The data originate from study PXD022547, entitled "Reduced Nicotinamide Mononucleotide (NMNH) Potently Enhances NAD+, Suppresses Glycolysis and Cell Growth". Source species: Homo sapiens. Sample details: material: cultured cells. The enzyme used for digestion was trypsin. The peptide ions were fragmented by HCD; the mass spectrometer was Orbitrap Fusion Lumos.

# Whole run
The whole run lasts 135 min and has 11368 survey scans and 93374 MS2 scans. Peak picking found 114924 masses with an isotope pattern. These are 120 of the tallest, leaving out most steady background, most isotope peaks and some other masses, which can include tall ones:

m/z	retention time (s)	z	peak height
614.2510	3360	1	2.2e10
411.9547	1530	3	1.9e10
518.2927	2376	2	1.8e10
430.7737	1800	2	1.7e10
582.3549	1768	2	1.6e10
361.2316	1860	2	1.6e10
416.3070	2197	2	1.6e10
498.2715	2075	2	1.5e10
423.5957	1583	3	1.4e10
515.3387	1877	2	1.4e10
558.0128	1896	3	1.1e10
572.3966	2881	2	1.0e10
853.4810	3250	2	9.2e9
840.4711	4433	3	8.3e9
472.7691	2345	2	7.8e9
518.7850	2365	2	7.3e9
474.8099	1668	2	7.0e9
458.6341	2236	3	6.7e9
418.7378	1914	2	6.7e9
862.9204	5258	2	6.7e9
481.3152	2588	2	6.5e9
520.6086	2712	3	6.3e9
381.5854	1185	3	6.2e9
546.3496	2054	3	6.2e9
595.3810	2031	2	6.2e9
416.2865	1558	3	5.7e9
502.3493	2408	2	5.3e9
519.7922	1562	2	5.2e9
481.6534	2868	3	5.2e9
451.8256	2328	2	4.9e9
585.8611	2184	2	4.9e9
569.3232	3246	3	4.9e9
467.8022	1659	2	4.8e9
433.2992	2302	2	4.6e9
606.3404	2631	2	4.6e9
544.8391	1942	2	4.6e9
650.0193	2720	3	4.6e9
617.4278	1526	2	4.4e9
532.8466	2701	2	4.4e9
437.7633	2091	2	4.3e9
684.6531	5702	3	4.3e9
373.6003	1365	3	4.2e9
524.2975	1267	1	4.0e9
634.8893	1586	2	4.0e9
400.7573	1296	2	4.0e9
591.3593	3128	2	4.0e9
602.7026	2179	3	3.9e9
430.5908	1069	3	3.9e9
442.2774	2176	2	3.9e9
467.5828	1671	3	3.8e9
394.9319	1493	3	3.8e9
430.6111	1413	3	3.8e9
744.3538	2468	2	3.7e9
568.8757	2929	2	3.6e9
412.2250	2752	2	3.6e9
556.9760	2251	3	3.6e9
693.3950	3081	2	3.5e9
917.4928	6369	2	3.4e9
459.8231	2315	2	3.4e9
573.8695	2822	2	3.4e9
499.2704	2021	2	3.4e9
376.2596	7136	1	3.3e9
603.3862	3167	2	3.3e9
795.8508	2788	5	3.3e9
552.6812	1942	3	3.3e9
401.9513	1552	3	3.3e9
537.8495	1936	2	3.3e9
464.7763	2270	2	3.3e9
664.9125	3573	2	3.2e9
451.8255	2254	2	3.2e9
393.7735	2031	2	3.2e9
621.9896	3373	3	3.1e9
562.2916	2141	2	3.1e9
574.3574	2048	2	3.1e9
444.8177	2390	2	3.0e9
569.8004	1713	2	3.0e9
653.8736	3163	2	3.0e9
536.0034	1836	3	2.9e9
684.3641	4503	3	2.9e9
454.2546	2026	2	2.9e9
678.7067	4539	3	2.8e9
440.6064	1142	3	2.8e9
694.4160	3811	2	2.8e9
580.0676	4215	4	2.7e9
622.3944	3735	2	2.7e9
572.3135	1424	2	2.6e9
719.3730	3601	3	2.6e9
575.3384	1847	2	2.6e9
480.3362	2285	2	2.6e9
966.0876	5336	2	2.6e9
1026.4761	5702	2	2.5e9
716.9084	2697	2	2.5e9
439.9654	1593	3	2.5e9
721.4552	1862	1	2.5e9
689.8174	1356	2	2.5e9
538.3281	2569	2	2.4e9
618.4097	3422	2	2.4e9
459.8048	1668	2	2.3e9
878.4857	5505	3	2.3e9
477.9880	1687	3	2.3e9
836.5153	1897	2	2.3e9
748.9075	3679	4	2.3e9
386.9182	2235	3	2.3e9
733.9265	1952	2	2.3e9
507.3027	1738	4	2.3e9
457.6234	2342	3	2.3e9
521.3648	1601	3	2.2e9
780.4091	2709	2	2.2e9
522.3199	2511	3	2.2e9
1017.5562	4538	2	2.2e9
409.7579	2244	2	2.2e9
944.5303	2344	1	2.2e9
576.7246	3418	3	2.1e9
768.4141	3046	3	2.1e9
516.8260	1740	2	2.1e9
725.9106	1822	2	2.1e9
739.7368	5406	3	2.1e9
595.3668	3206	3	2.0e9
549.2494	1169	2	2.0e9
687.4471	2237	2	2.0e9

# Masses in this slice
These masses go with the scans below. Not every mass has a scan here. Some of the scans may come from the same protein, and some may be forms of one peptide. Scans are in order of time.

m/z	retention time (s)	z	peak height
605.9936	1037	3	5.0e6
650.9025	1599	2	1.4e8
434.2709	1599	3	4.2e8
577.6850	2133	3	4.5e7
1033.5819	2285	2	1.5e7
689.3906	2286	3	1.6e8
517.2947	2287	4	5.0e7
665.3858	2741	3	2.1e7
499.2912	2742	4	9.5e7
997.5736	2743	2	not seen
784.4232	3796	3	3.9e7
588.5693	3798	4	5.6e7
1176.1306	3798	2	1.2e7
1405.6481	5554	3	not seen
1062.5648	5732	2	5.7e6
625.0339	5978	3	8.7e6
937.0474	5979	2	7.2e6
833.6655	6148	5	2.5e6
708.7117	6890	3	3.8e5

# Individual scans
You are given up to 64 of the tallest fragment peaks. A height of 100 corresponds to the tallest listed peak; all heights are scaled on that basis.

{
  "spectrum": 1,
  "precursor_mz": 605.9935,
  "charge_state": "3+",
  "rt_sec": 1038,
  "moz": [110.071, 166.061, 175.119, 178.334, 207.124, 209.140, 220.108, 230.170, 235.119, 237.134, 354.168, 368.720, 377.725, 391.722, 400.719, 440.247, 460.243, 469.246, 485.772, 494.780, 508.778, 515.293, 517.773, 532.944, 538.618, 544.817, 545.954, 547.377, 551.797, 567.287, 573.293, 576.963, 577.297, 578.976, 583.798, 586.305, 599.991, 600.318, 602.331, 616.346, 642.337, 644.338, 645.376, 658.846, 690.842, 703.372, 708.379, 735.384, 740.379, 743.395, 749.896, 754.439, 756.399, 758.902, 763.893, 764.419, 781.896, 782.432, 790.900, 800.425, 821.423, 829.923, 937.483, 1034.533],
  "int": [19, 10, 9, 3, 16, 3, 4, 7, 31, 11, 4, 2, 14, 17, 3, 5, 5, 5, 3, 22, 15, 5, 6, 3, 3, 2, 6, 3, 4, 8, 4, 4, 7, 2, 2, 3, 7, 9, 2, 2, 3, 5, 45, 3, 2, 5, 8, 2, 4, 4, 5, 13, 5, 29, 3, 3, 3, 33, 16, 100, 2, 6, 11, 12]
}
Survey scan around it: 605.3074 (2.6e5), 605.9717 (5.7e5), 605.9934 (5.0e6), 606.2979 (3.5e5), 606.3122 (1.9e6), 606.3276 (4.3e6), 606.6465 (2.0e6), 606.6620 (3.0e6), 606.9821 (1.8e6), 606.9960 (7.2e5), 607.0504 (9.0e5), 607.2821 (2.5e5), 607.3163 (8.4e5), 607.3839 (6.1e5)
Peptide candidates: no confident match

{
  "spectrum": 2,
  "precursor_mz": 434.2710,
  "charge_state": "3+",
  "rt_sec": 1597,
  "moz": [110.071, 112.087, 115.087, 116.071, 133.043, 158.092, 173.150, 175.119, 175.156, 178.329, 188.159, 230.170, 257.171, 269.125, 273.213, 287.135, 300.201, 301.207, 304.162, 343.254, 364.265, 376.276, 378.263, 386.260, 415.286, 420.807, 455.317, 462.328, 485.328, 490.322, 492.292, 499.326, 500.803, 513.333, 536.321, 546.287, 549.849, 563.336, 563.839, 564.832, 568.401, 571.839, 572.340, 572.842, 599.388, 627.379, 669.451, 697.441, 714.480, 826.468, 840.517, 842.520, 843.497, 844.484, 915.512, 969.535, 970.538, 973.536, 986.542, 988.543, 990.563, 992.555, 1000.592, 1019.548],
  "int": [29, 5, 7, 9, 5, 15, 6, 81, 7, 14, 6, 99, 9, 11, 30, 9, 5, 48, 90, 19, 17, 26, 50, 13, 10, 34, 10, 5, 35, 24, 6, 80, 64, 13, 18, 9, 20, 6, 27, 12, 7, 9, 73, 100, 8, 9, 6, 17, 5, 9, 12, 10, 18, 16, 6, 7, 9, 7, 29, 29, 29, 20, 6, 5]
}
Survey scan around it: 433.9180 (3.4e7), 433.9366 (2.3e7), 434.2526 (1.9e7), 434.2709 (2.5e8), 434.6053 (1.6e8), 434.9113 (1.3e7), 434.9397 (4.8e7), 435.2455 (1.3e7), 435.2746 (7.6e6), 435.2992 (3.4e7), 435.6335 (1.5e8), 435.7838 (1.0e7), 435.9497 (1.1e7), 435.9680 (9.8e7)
Peptide candidates:
1) [+229.1629]-APK[+229.1629]LEER: strong, 85%
From: Glutaredoxin-3 (GLRX3, O76003)
Labelled peaks: 175.119 is y1+ +R, 304.162 is y2+ +E, 546.287 is y4+ +LE, 1000.592 is y6+ +PK[+229.1629], 500.803 is y6++, 301.207 is b1+ +[+229.1629]-A, 378.263 is b3++ +PK[+229.1629], 499.326 is b5++ +LE, 158.092 is y1-NH3+, 287.135 is y2-NH3+, 492.292 is y6-NH3++, 490.322 is b5-H2O++, 273.213 is a1+, 568.401 is int. PK[+229.1629]L, 697.441 is int. PK[+229.1629]LE, 112.087 is imm(R-NH3), 230.170 is cleaved tag

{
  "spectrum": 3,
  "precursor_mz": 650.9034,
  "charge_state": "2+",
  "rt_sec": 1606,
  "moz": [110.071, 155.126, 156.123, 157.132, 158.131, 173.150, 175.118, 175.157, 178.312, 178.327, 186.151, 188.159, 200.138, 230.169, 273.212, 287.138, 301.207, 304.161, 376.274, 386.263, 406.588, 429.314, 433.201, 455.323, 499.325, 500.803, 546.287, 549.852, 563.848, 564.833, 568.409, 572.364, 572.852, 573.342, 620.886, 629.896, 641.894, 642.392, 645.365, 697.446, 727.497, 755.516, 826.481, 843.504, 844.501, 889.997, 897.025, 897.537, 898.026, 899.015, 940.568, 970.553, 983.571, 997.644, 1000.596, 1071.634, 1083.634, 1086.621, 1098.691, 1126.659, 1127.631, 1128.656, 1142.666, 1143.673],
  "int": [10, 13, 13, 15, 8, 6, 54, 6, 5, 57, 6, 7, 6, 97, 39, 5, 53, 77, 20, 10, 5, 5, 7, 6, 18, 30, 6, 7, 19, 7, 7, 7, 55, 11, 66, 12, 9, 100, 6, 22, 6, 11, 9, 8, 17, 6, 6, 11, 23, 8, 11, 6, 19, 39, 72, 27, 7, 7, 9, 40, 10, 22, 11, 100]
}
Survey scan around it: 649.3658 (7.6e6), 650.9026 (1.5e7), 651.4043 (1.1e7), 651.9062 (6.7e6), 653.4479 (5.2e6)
The same neutral mass as scan 2, in a different charge state and at about the same time. The peaks in common include that scan's b1+, b5++, y1+, y2+, y4+, y6+ and y6++.
Peptide candidates:
1) [+229.1629]-APK[+229.1629]LEER: strong, 90%
From: Glutaredoxin-3 (GLRX3, O76003)
Labelled peaks: 175.118 is y1+ +R, 304.161 is y2+ +E, 433.201 is y3+ +E, 546.287 is y4+ +L, 1000.596 is y6+ +PK[+229.1629], 500.803 is y6++, 301.207 is b1+ +[+229.1629]-A, 755.516 is b3+ +PK[+229.1629], 997.644 is b5+ +LE, 499.325 is b5++, 563.848 is b6++ +E, 287.138 is y2-NH3+, 983.571 is y6-NH3+, 273.212 is a1+, 641.894 is parent-H2O++, 642.392 is parent-NH3++, 697.446 is int. PK[+229.1629]LE, 826.481 is int. PK[+229.1629]LEE, 230.169 is cleaved tag

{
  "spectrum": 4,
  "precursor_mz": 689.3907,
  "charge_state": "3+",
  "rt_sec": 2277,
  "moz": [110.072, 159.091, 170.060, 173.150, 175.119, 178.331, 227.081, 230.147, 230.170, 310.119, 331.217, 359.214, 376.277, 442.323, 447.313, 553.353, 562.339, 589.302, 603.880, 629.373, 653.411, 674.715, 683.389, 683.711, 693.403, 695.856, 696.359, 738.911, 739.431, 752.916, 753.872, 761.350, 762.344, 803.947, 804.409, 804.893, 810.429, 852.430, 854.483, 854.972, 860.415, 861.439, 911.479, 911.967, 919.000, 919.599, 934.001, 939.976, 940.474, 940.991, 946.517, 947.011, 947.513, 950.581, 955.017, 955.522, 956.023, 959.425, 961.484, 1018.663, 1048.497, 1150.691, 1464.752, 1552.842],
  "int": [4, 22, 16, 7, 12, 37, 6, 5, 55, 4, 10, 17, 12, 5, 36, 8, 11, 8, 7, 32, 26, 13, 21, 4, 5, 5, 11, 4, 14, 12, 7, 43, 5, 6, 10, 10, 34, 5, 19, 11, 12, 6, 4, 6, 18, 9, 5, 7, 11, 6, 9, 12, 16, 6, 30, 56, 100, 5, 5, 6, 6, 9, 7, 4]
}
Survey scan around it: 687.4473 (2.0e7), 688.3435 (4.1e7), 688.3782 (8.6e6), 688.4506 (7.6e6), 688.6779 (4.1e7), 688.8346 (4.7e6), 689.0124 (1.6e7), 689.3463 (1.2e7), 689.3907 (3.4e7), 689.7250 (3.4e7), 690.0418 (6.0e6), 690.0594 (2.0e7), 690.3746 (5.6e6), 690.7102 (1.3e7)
Peptide candidates:
1) [+229.1629]-ETEGDVTSVK[+229.1629]DAK[+229.1629]: very strong, 99%
From: T-complex protein 1 subunit theta (CCT8, P50990)
Labelled peaks: 376.277 is y1+ +K[+229.1629], 447.313 is y2+ +A, 562.339 is y3+ +D, 919.599 is y4+ +K[+229.1629], 1018.663 is y5+ +V, 553.353 is y6++ +S, 603.880 is y7++ +T, 653.411 is y8++ +V, 739.431 is y10++ +GD, 803.947 is y11++ +E, 854.483 is y12++ +T, 359.214 is b1+ +[+229.1629]-E, 589.302 is b3+ +TE, 761.350 is b5+ +GD, 860.415 is b6+ +V, 1048.497 is b8+ +TS, 752.916 is b10++ +VK[+229.1629], 810.429 is b11++ +D, 331.217 is a1+, 683.389 is parent-H2O+++, 683.711 is parent-NH3+++, 230.170 is cleaved tag

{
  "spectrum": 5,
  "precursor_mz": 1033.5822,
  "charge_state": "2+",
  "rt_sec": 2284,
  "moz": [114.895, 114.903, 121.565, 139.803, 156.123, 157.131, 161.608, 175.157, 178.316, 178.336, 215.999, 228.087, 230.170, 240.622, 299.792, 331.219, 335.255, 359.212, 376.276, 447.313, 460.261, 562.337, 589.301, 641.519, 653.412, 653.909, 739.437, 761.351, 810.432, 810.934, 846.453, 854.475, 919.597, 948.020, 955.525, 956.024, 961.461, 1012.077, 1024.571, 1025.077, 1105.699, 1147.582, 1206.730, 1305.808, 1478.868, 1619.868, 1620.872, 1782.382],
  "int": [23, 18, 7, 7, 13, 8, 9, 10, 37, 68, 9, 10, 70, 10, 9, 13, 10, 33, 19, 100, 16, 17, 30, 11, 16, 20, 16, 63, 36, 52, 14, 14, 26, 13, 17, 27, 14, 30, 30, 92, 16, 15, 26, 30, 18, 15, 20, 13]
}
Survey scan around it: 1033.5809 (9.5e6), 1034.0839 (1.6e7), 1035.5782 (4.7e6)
The same neutral mass as scan 4, in a different charge state and at about the same time. Shared peaks include that scan's b11++, y1+, y2+, y3+, y4+, y8++, y10++ and y12++.
Peptide candidates:
1) [+229.1629]-ETEGDVTSVK[+229.1629]DAK[+229.1629]: very strong, 99%
From: T-complex protein 1 subunit theta (CCT8, P50990)
Labelled peaks: 376.276 is y1+ +K[+229.1629], 447.313 is y2+ +A, 562.337 is y3+ +D, 919.597 is y4+ +K[+229.1629], 1105.699 is y6+ +SV, 1206.730 is y7+ +T, 1305.808 is y8+ +V, 653.412 is y8++, 739.437 is y10++ +GD, 854.475 is y12++ +TE, 359.212 is b1+ +[+229.1629]-E, 460.261 is b2+ +T, 589.301 is b3+ +E, 761.351 is b5+ +GD, 961.461 is b7+ +VT, 1147.582 is b9+ +SV, 1619.868 is b11+ +K[+229.1629]D, 810.432 is b11++, 331.219 is a1+, 1024.571 is parent-H2O++, 1025.077 is parent-NH3++, 230.170 is cleaved tag, 653.909 is y8++ isotope, 810.934 is b11++ isotope, 1620.872 is b11+ isotope

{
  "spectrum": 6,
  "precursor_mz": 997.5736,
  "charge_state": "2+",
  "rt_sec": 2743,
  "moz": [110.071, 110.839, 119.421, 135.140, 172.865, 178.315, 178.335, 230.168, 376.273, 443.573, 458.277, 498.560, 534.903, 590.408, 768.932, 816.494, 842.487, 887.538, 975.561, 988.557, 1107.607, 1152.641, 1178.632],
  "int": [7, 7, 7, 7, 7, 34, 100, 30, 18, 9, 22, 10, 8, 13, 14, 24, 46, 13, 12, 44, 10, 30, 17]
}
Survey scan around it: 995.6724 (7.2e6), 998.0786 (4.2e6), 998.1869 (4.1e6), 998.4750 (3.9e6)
Peptide candidates:
1) [+229.1629]-IDRLDGAHAPELTK[+229.1629]: strong, 90%
From: Glutaredoxin-3 (GLRX3, O76003)
Labelled peaks: 376.273 is y1+ +K[+229.1629], 590.408 is y3+ +LT, 816.494 is y5+ +PE, 887.538 is y6+ +A, 1152.641 is y9+ +GAH, 768.932 is y12++ +RLD, 458.277 is b2+ +[+229.1629]-ID, 842.487 is b5+ +RLD, 1107.607 is b8+ +GAH, 1178.632 is b9+ +A, 988.557 is parent-H2O++, 110.071 is imm(H), 230.168 is cleaved tag

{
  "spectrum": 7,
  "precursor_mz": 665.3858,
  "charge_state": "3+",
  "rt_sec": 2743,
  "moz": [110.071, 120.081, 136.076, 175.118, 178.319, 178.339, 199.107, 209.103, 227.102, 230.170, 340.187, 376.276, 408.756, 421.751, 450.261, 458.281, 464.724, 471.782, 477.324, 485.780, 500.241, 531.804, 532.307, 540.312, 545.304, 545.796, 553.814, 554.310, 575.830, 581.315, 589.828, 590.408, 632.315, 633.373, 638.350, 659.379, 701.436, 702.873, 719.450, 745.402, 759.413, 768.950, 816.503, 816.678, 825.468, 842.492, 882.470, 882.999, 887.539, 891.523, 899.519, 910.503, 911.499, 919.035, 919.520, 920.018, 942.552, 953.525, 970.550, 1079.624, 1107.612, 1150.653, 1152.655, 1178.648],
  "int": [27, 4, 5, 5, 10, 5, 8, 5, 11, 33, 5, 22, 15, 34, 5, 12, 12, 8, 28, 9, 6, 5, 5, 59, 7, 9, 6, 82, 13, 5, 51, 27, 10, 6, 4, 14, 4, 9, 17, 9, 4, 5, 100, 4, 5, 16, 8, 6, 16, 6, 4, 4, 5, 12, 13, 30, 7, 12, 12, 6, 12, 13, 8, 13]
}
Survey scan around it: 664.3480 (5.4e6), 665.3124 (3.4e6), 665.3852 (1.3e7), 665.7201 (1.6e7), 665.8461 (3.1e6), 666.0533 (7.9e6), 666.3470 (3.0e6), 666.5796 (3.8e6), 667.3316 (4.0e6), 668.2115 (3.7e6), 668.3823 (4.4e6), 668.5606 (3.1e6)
Same neutral mass as scan 6, in a different charge state and at about the same time. Shared peaks include that scan's b5+, b8+, b9+, y1+, y3+, y5+, y6+ and y9+.
Peptide candidates:
1) [+229.1629]-IDRLDGAHAPELTK[+229.1629]: very strong, 99%
From: Glutaredoxin-3 (GLRX3, O76003)
Labelled peaks: 376.276 is y1+ +K[+229.1629], 477.324 is y2+ +T, 590.408 is y3+ +L, 719.450 is y4+ +E, 816.503 is y5+ +P, 408.756 is y5++, 887.539 is y6+ +A, 1152.655 is y9+ +GAH, 458.281 is b2+ +[+229.1629]-ID, 842.492 is b5+ +RLD, 421.751 is b5++, 899.519 is b6+ +G, 450.261 is b6++, 970.550 is b7+ +A, 485.780 is b7++, 1107.612 is b8+ +H, 554.310 is b8++, 1178.648 is b9+ +A, 589.828 is b9++, 638.350 is b10++ +P, 702.873 is b11++ +E, 759.413 is b12++ +L, 701.436 is y4-H2O+, 825.468 is b5-NH3+, 953.525 is b7-NH3+, 545.304 is b8-H2O++, 545.796 is b8-NH3++, 581.315 is b9-NH3++, 942.552 is a7+, 1150.653 is a9+, 659.379 is parent-H2O+++, 199.107 is int. PE-CO, 209.103 is int. AH, 227.102 is int. PE, 340.187 is int. PEL, 110.071 is imm(H), 230.170 is cleaved tag

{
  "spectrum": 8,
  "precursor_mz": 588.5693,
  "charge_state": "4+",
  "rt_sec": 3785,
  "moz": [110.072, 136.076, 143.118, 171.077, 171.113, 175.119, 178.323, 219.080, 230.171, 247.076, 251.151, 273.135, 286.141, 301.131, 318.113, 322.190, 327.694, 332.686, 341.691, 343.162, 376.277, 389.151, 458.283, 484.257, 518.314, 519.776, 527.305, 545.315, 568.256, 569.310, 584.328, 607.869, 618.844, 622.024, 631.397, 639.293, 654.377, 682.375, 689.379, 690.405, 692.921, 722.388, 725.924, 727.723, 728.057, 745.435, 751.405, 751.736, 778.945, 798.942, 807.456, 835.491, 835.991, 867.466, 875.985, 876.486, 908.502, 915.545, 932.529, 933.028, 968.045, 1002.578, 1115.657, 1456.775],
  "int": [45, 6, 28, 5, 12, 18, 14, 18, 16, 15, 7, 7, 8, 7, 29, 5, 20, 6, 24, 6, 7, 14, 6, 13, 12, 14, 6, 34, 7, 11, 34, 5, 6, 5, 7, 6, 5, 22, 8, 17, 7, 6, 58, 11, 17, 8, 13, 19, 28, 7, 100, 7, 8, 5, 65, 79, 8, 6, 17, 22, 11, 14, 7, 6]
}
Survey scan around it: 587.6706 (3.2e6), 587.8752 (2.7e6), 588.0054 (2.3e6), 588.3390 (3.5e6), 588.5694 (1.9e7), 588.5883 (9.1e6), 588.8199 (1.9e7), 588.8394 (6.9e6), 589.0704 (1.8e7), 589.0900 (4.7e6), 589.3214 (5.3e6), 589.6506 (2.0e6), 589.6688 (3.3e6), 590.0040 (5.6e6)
Peptide candidates:
1) VADMALHYANK[+229.1629]YNIMLVR: very strong, 99%
From: T-complex protein 1 subunit theta (CCT8, P50990)
Labelled peaks: 175.119 is y1+ +R, 518.314 is y4+ +MLV, 631.397 is y5+ +I, 745.435 is y6+ +N, 908.502 is y7+ +Y, 690.405 is y9++ +NK[+229.1629], 725.924 is y10++ +A, 807.456 is y11++ +Y, 875.985 is y12++ +H, 584.328 is y12+++, 932.529 is y13++ +L, 622.024 is y13+++, 968.045 is y14++ +A, 689.379 is y15+++ +M, 727.723 is y16+++ +D, 751.405 is y17+++ +A, 171.113 is b2+ +VA, 286.141 is b3+ +D, 722.388 is b11++, 251.151 is y4-NH3++, 798.942 is y11-NH3++, 867.466 is y12-NH3++, 143.118 is a2+, 219.080 is int. DM-CO, 247.076 is int. DM, 273.135 is int. HY-CO, 301.131 is int. HY, 318.113 is int. ADM, 322.190 is int. ALH, 389.151 is int. ADMA, 110.072 is imm(H), 136.076 is imm(Y), 230.171 is cleaved tag, 728.057 is y16+++ isotope, 751.736 is y17+++ isotope, 876.486 is y12++ isotope, 933.028 is y13++ isotope

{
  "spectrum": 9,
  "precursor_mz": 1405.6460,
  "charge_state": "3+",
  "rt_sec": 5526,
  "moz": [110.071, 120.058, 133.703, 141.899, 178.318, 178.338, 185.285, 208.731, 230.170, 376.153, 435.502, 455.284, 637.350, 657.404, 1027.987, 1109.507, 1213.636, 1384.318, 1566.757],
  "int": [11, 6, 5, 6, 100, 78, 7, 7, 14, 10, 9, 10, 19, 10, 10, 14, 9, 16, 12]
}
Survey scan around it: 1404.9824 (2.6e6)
Peptide candidates: unassigned

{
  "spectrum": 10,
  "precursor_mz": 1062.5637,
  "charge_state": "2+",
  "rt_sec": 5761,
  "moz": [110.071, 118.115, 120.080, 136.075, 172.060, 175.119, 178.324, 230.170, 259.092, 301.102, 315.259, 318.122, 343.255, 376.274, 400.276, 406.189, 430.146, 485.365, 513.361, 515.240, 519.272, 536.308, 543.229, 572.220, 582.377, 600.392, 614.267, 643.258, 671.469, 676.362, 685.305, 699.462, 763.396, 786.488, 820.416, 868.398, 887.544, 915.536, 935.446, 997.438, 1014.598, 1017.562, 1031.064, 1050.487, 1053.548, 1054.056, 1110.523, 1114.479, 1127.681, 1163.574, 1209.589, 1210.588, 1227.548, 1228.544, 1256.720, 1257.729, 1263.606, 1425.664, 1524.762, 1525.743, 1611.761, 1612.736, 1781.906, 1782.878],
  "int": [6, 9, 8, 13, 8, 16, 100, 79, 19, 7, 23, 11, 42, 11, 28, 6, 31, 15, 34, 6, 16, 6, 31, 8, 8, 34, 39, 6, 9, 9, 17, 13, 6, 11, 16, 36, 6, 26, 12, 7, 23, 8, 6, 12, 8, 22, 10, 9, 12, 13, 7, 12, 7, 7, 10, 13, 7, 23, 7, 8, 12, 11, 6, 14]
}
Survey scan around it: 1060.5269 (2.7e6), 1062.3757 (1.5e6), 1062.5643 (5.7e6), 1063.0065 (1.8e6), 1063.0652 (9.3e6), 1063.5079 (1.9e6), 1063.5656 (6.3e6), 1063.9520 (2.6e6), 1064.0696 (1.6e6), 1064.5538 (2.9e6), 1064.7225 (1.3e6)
Peptide candidates:
1) [+229.1629]-IGLSVSEVIEGYEIAC[+57.0215]R: very strong, 99%
From: T-complex protein 1 subunit theta (CCT8, P50990)
Labelled peaks: 175.119 is y1+ +R, 406.189 is y3+ +AC[+57.0215], 519.272 is y4+ +I, 868.398 is y7+ +GYE, 997.438 is y8+ +E, 1110.523 is y9+ +I, 1209.589 is y10+ +V, 1425.664 is y12+ +SE, 1524.762 is y13+ +V, 1611.761 is y14+ +S, 1781.906 is y16+ +GL, 343.255 is b1+ +[+229.1629]-I, 400.276 is b2+ +G, 513.361 is b3+ +L, 600.392 is b4+ +S, 699.462 is b5+ +V, 786.488 is b6+ +S, 915.536 is b7+ +E, 1014.598 is b8+ +V, 1127.681 is b9+ +I, 1256.720 is b10+ +E, 318.122 is y2-NH3+, 582.377 is b4-H2O+, 315.259 is a1+, 485.365 is a3+, 671.469 is a5+, 887.544 is a7+, 1053.548 is parent-H2O++, 1054.056 is parent-NH3++, 136.075 is imm(Y), 230.170 is cleaved tag, 1257.729 is b10+ isotope

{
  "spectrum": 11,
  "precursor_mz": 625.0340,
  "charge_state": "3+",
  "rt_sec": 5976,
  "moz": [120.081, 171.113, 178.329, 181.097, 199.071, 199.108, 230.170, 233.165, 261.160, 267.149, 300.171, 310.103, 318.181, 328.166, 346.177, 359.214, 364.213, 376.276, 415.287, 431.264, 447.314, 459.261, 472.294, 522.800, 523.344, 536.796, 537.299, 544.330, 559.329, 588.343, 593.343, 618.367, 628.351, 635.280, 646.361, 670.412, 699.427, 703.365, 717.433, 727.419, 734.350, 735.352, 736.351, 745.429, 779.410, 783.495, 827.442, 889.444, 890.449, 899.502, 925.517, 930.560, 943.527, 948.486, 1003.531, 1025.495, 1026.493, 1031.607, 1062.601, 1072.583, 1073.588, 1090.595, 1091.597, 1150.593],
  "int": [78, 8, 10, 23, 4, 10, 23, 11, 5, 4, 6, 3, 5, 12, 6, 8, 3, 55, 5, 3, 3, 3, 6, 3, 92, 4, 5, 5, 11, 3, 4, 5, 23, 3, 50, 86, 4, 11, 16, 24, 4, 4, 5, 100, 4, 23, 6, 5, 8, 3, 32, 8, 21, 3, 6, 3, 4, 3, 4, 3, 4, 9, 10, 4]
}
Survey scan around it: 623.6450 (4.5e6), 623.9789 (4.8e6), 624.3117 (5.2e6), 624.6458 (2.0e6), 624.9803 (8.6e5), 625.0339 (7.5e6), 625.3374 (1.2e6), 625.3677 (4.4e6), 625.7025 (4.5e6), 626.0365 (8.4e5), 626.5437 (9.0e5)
Peptide candidates:
1) [+229.1629]-EISSVPTFLFFK[+229.1629]: very strong, 99%
From: Glutaredoxin-3 (GLRX3, O76003)
Labelled peaks: 376.276 is y1+ +K[+229.1629], 523.344 is y2+ +F, 670.412 is y3+ +F, 783.495 is y4+ +L, 930.560 is y5+ +F, 1031.607 is y6+ +T, 359.214 is b1+ +[+229.1629]-E, 472.294 is b2+ +I, 559.329 is b3+ +S, 646.361 is b4+ +S, 745.429 is b5+ +V, 943.527 is b7+ +PT, 1090.595 is b8+ +F, 628.351 is b4-H2O+, 727.419 is b5-H2O+, 925.517 is b7-H2O+, 1072.583 is b8-H2O+, 618.367 is a4+, 717.433 is a5+, 1062.601 is a8+, 171.113 is int. PT-CO, 181.097 is int. PT-H2O, 199.108 is int. PT, 233.165 is int. FL-CO, 261.160 is int. FL, 328.166 is int. PTF-H2O, 346.177 is int. PTF, 459.261 is int. PTFL, 120.081 is imm(F), 230.170 is cleaved tag, 1091.597 is b8+ isotope

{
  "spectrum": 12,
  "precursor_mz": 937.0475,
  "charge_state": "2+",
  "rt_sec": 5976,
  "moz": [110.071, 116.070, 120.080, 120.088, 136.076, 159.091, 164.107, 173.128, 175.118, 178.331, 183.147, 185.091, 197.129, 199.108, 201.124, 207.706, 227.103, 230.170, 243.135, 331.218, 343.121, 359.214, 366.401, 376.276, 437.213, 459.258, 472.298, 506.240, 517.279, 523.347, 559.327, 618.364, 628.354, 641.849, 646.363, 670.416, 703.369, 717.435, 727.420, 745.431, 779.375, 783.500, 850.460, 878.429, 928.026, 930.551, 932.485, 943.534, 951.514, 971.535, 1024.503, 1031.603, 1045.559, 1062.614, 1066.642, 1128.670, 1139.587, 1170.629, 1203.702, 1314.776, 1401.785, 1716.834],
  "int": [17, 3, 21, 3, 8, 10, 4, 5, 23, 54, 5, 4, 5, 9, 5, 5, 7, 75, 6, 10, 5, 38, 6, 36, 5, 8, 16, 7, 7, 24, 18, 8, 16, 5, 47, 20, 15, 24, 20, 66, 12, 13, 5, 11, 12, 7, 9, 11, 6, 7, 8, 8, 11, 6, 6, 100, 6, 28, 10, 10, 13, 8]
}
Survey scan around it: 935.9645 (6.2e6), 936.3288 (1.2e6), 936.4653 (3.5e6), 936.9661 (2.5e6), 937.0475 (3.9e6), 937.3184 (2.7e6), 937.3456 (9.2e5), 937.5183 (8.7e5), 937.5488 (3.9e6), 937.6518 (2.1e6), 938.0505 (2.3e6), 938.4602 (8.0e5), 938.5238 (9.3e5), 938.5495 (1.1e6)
Same neutral mass as scan 11, in a different charge state and at about the same time. Shared peaks include scan 11's b4+, b5+, b7+, y1+, y2+, y3+, y4+ and y6+.
Peptide candidates:
1) [+229.1629]-EISSVPTFLFFK[+229.1629]: very strong, 99%
From: Glutaredoxin-3 (GLRX3, O76003)
Labelled peaks: 376.276 is y1+ +K[+229.1629], 523.347 is y2+ +F, 670.416 is y3+ +F, 783.500 is y4+ +L, 1031.603 is y6+ +TF, 1128.670 is y7+ +P, 1314.776 is y9+ +SV, 359.214 is b1+ +[+229.1629]-E, 472.298 is b2+ +I, 559.327 is b3+ +S, 646.363 is b4+ +S, 745.431 is b5+ +V, 943.534 is b7+ +PT, 628.354 is b4-H2O+, 727.420 is b5-H2O+, 331.218 is a1+, 618.364 is a4+, 717.435 is a5+, 173.128 is int. IS-CO, 197.129 is int. VP, 199.108 is int. PT, 201.124 is int. IS, 459.258 is int. PTFL, 120.080 is imm(F), 230.170 is cleaved tag

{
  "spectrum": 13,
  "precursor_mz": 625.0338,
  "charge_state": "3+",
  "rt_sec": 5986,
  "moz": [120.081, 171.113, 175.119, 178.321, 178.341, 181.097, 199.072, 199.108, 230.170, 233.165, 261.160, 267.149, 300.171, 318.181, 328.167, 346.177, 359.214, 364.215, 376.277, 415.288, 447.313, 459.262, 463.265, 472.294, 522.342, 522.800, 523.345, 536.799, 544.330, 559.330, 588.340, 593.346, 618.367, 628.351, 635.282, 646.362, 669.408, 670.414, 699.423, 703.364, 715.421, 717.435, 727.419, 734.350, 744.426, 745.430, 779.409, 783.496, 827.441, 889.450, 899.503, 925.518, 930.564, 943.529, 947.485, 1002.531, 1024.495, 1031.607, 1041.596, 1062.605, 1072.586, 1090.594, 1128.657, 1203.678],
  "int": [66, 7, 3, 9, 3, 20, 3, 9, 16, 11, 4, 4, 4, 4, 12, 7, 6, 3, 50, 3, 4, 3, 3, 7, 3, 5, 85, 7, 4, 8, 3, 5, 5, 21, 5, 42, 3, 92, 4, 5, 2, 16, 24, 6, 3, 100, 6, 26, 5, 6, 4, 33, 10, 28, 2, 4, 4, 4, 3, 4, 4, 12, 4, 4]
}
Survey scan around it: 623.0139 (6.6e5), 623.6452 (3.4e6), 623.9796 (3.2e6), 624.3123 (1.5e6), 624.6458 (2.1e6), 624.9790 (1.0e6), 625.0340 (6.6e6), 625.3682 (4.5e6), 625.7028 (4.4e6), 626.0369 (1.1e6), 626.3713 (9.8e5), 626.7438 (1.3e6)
The same precursor as scan 11 and at about the same time. Shared peaks include scan 11's b7+, b8+, y1+, y2+, y3+, y4+, y5+ and y6+.
Peptide candidates:
1) [+229.1629]-EISSVPTFLFFK[+229.1629]: very strong, 99%
From: Glutaredoxin-3 (GLRX3, O76003)
Labelled peaks: 376.277 is y1+ +K[+229.1629], 523.345 is y2+ +F, 670.414 is y3+ +F, 783.496 is y4+ +L, 930.564 is y5+ +F, 1031.607 is y6+ +T, 1128.657 is y7+ +P, 359.214 is b1+ +[+229.1629]-E, 472.294 is b2+ +I, 559.330 is b3+ +S, 646.362 is b4+ +S, 745.430 is b5+ +V, 943.529 is b7+ +PT, 1090.594 is b8+ +F, 1203.678 is b9+ +L, 628.351 is b4-H2O+, 727.419 is b5-H2O+, 925.518 is b7-H2O+, 1072.586 is b8-H2O+, 618.367 is a4+, 717.435 is a5+, 1062.605 is a8+, 171.113 is int. PT-CO, 181.097 is int. PT-H2O, 199.108 is int. PT, 233.165 is int. FL-CO, 261.160 is int. FL, 328.167 is int. PTF-H2O, 346.177 is int. PTF, 459.262 is int. PTFL, 120.081 is imm(F), 230.170 is cleaved tag

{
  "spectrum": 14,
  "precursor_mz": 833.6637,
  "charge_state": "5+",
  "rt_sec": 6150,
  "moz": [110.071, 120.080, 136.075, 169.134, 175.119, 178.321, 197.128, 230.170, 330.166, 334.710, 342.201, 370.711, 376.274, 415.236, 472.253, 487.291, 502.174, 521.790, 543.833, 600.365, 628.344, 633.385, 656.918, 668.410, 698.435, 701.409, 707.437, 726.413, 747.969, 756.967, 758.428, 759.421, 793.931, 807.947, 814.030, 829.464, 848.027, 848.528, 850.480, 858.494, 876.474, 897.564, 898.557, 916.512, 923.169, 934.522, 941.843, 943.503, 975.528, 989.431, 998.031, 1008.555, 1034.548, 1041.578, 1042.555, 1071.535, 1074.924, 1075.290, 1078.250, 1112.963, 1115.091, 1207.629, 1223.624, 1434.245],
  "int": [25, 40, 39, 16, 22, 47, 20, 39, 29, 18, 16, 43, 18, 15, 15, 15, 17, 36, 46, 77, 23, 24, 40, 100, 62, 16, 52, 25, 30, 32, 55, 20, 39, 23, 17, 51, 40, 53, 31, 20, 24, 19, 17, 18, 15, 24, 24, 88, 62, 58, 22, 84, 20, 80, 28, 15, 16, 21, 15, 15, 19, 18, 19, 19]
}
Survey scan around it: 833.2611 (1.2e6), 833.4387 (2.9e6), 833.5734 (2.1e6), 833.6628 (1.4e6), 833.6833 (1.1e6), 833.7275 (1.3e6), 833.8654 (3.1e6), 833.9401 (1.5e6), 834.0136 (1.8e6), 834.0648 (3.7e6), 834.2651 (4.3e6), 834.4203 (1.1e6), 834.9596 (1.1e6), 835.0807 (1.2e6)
Peptide candidates:
1) [+229.1629]-AIADTGANVVVTGGK[+229.1629]VADMALHYAN[+0.9840]K[+229.1629]YNIMLVR: moderate, 70%
2) [+229.1629]-AIADTGANVVVTGGK[+229.1629]VADMALHYANK[+229.1629]YN[+0.9840]IMLVR: very weak, 15%
From: T-complex protein 1 subunit theta (CCT8, P50990)
Labelled peaks, assuming the first: 175.119 is y1+ +R, 633.385 is y8++, 726.413 is y10++ +AN[+0.9840], 807.947 is y11++ +Y, 876.474 is y12++ +H, 941.843 is y21+++, 975.528 is y22+++ +T, 1008.555 is y23+++ +V, 1041.578 is y24+++ +V, 600.365 is b4+, 701.409 is b5+ +T, 758.428 is b6+ +G, 829.464 is b7+ +A, 943.503 is b8+ +N, 1042.555 is b9+ +V, 110.071 is imm(H), 136.075 is imm(Y), 230.170 is cleaved tag

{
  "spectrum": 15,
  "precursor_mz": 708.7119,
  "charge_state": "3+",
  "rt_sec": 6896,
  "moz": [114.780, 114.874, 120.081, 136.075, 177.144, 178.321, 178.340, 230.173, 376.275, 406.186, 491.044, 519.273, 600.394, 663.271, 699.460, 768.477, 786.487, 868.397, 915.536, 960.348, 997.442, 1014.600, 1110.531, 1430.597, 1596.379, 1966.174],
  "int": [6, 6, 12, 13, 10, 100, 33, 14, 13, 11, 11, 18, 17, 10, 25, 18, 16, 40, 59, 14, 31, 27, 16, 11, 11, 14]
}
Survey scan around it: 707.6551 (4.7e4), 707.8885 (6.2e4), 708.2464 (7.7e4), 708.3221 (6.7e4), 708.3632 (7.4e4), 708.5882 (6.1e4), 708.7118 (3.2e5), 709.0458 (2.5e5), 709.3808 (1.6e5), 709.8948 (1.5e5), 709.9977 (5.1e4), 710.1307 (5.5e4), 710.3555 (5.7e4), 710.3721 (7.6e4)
Same neutral mass as scan 10, at another charge, but 19 min later. The peaks in common include scan 10's b6+, b7+, b8+, y3+, y4+, y7+, y8+ and y9+.
Peptide candidates:
1) [+229.1629]-IGLSVSEVIEGYEIAC[+57.0215]R: very strong, 99%
From: T-complex protein 1 subunit theta (CCT8, P50990)
Labelled peaks: 406.186 is y3+ +AC[+57.0215]R, 519.273 is y4+ +I, 868.397 is y7+ +GYE, 997.442 is y8+ +E, 1110.531 is y9+ +I, 600.394 is b4+, 699.460 is b5+ +V, 786.487 is b6+ +S, 915.536 is b7+ +E, 1014.600 is b8+ +V, 768.477 is b6-H2O+, 136.075 is imm(Y)

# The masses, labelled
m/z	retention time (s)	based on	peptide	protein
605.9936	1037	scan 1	no label	-
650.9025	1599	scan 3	[+229.1629]-APK[+229.1629]LEER	GLRX3
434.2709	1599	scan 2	[+229.1629]-APK[+229.1629]LEER	GLRX3
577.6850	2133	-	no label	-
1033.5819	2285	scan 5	[+229.1629]-ETEGDVTSVK[+229.1629]DAK[+229.1629]	CCT8
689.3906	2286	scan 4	[+229.1629]-ETEGDVTSVK[+229.1629]DAK[+229.1629]	CCT8
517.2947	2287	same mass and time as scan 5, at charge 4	[+229.1629]-ETEGDVTSVK[+229.1629]DAK[+229.1629]	CCT8
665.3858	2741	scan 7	[+229.1629]-IDRLDGAHAPELTK[+229.1629]	GLRX3
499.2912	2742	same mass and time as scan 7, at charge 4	[+229.1629]-IDRLDGAHAPELTK[+229.1629]	GLRX3
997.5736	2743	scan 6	[+229.1629]-IDRLDGAHAPELTK[+229.1629]	GLRX3
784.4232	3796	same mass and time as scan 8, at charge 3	VADMALHYANK[+229.1629]YNIMLVR	CCT8
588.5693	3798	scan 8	VADMALHYANK[+229.1629]YNIMLVR	CCT8
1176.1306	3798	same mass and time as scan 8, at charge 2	VADMALHYANK[+229.1629]YNIMLVR	CCT8
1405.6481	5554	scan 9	no label	-
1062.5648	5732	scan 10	[+229.1629]-IGLSVSEVIEGYEIAC[+57.0215]R	CCT8
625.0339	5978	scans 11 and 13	[+229.1629]-EISSVPTFLFFK[+229.1629]	GLRX3
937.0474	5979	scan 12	[+229.1629]-EISSVPTFLFFK[+229.1629]	GLRX3
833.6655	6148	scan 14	[+229.1629]-AIADTGANVVVTGGK[+229.1629]VADMALHYAN[+0.9840]K[+229.1629]YNIMLVR (site uncertain)	CCT8
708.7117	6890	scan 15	[+229.1629]-IGLSVSEVIEGYEIAC[+57.0215]R	CCT8

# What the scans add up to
- Scans 2, 3, 6, 7, 11, 12 and 13: 3 peptides of Glutaredoxin-3 (GLRX3, O76003). These scans cover residues 81-92, 97-110 and 232-238 of its 335 residues.
- Scans 4, 5, 8, 10, 14 and 15: 4 peptides of T-complex protein 1 subunit theta (CCT8, P50990). These scans cover residues 121-137, 226-238 and 282-314 of its 548 residues.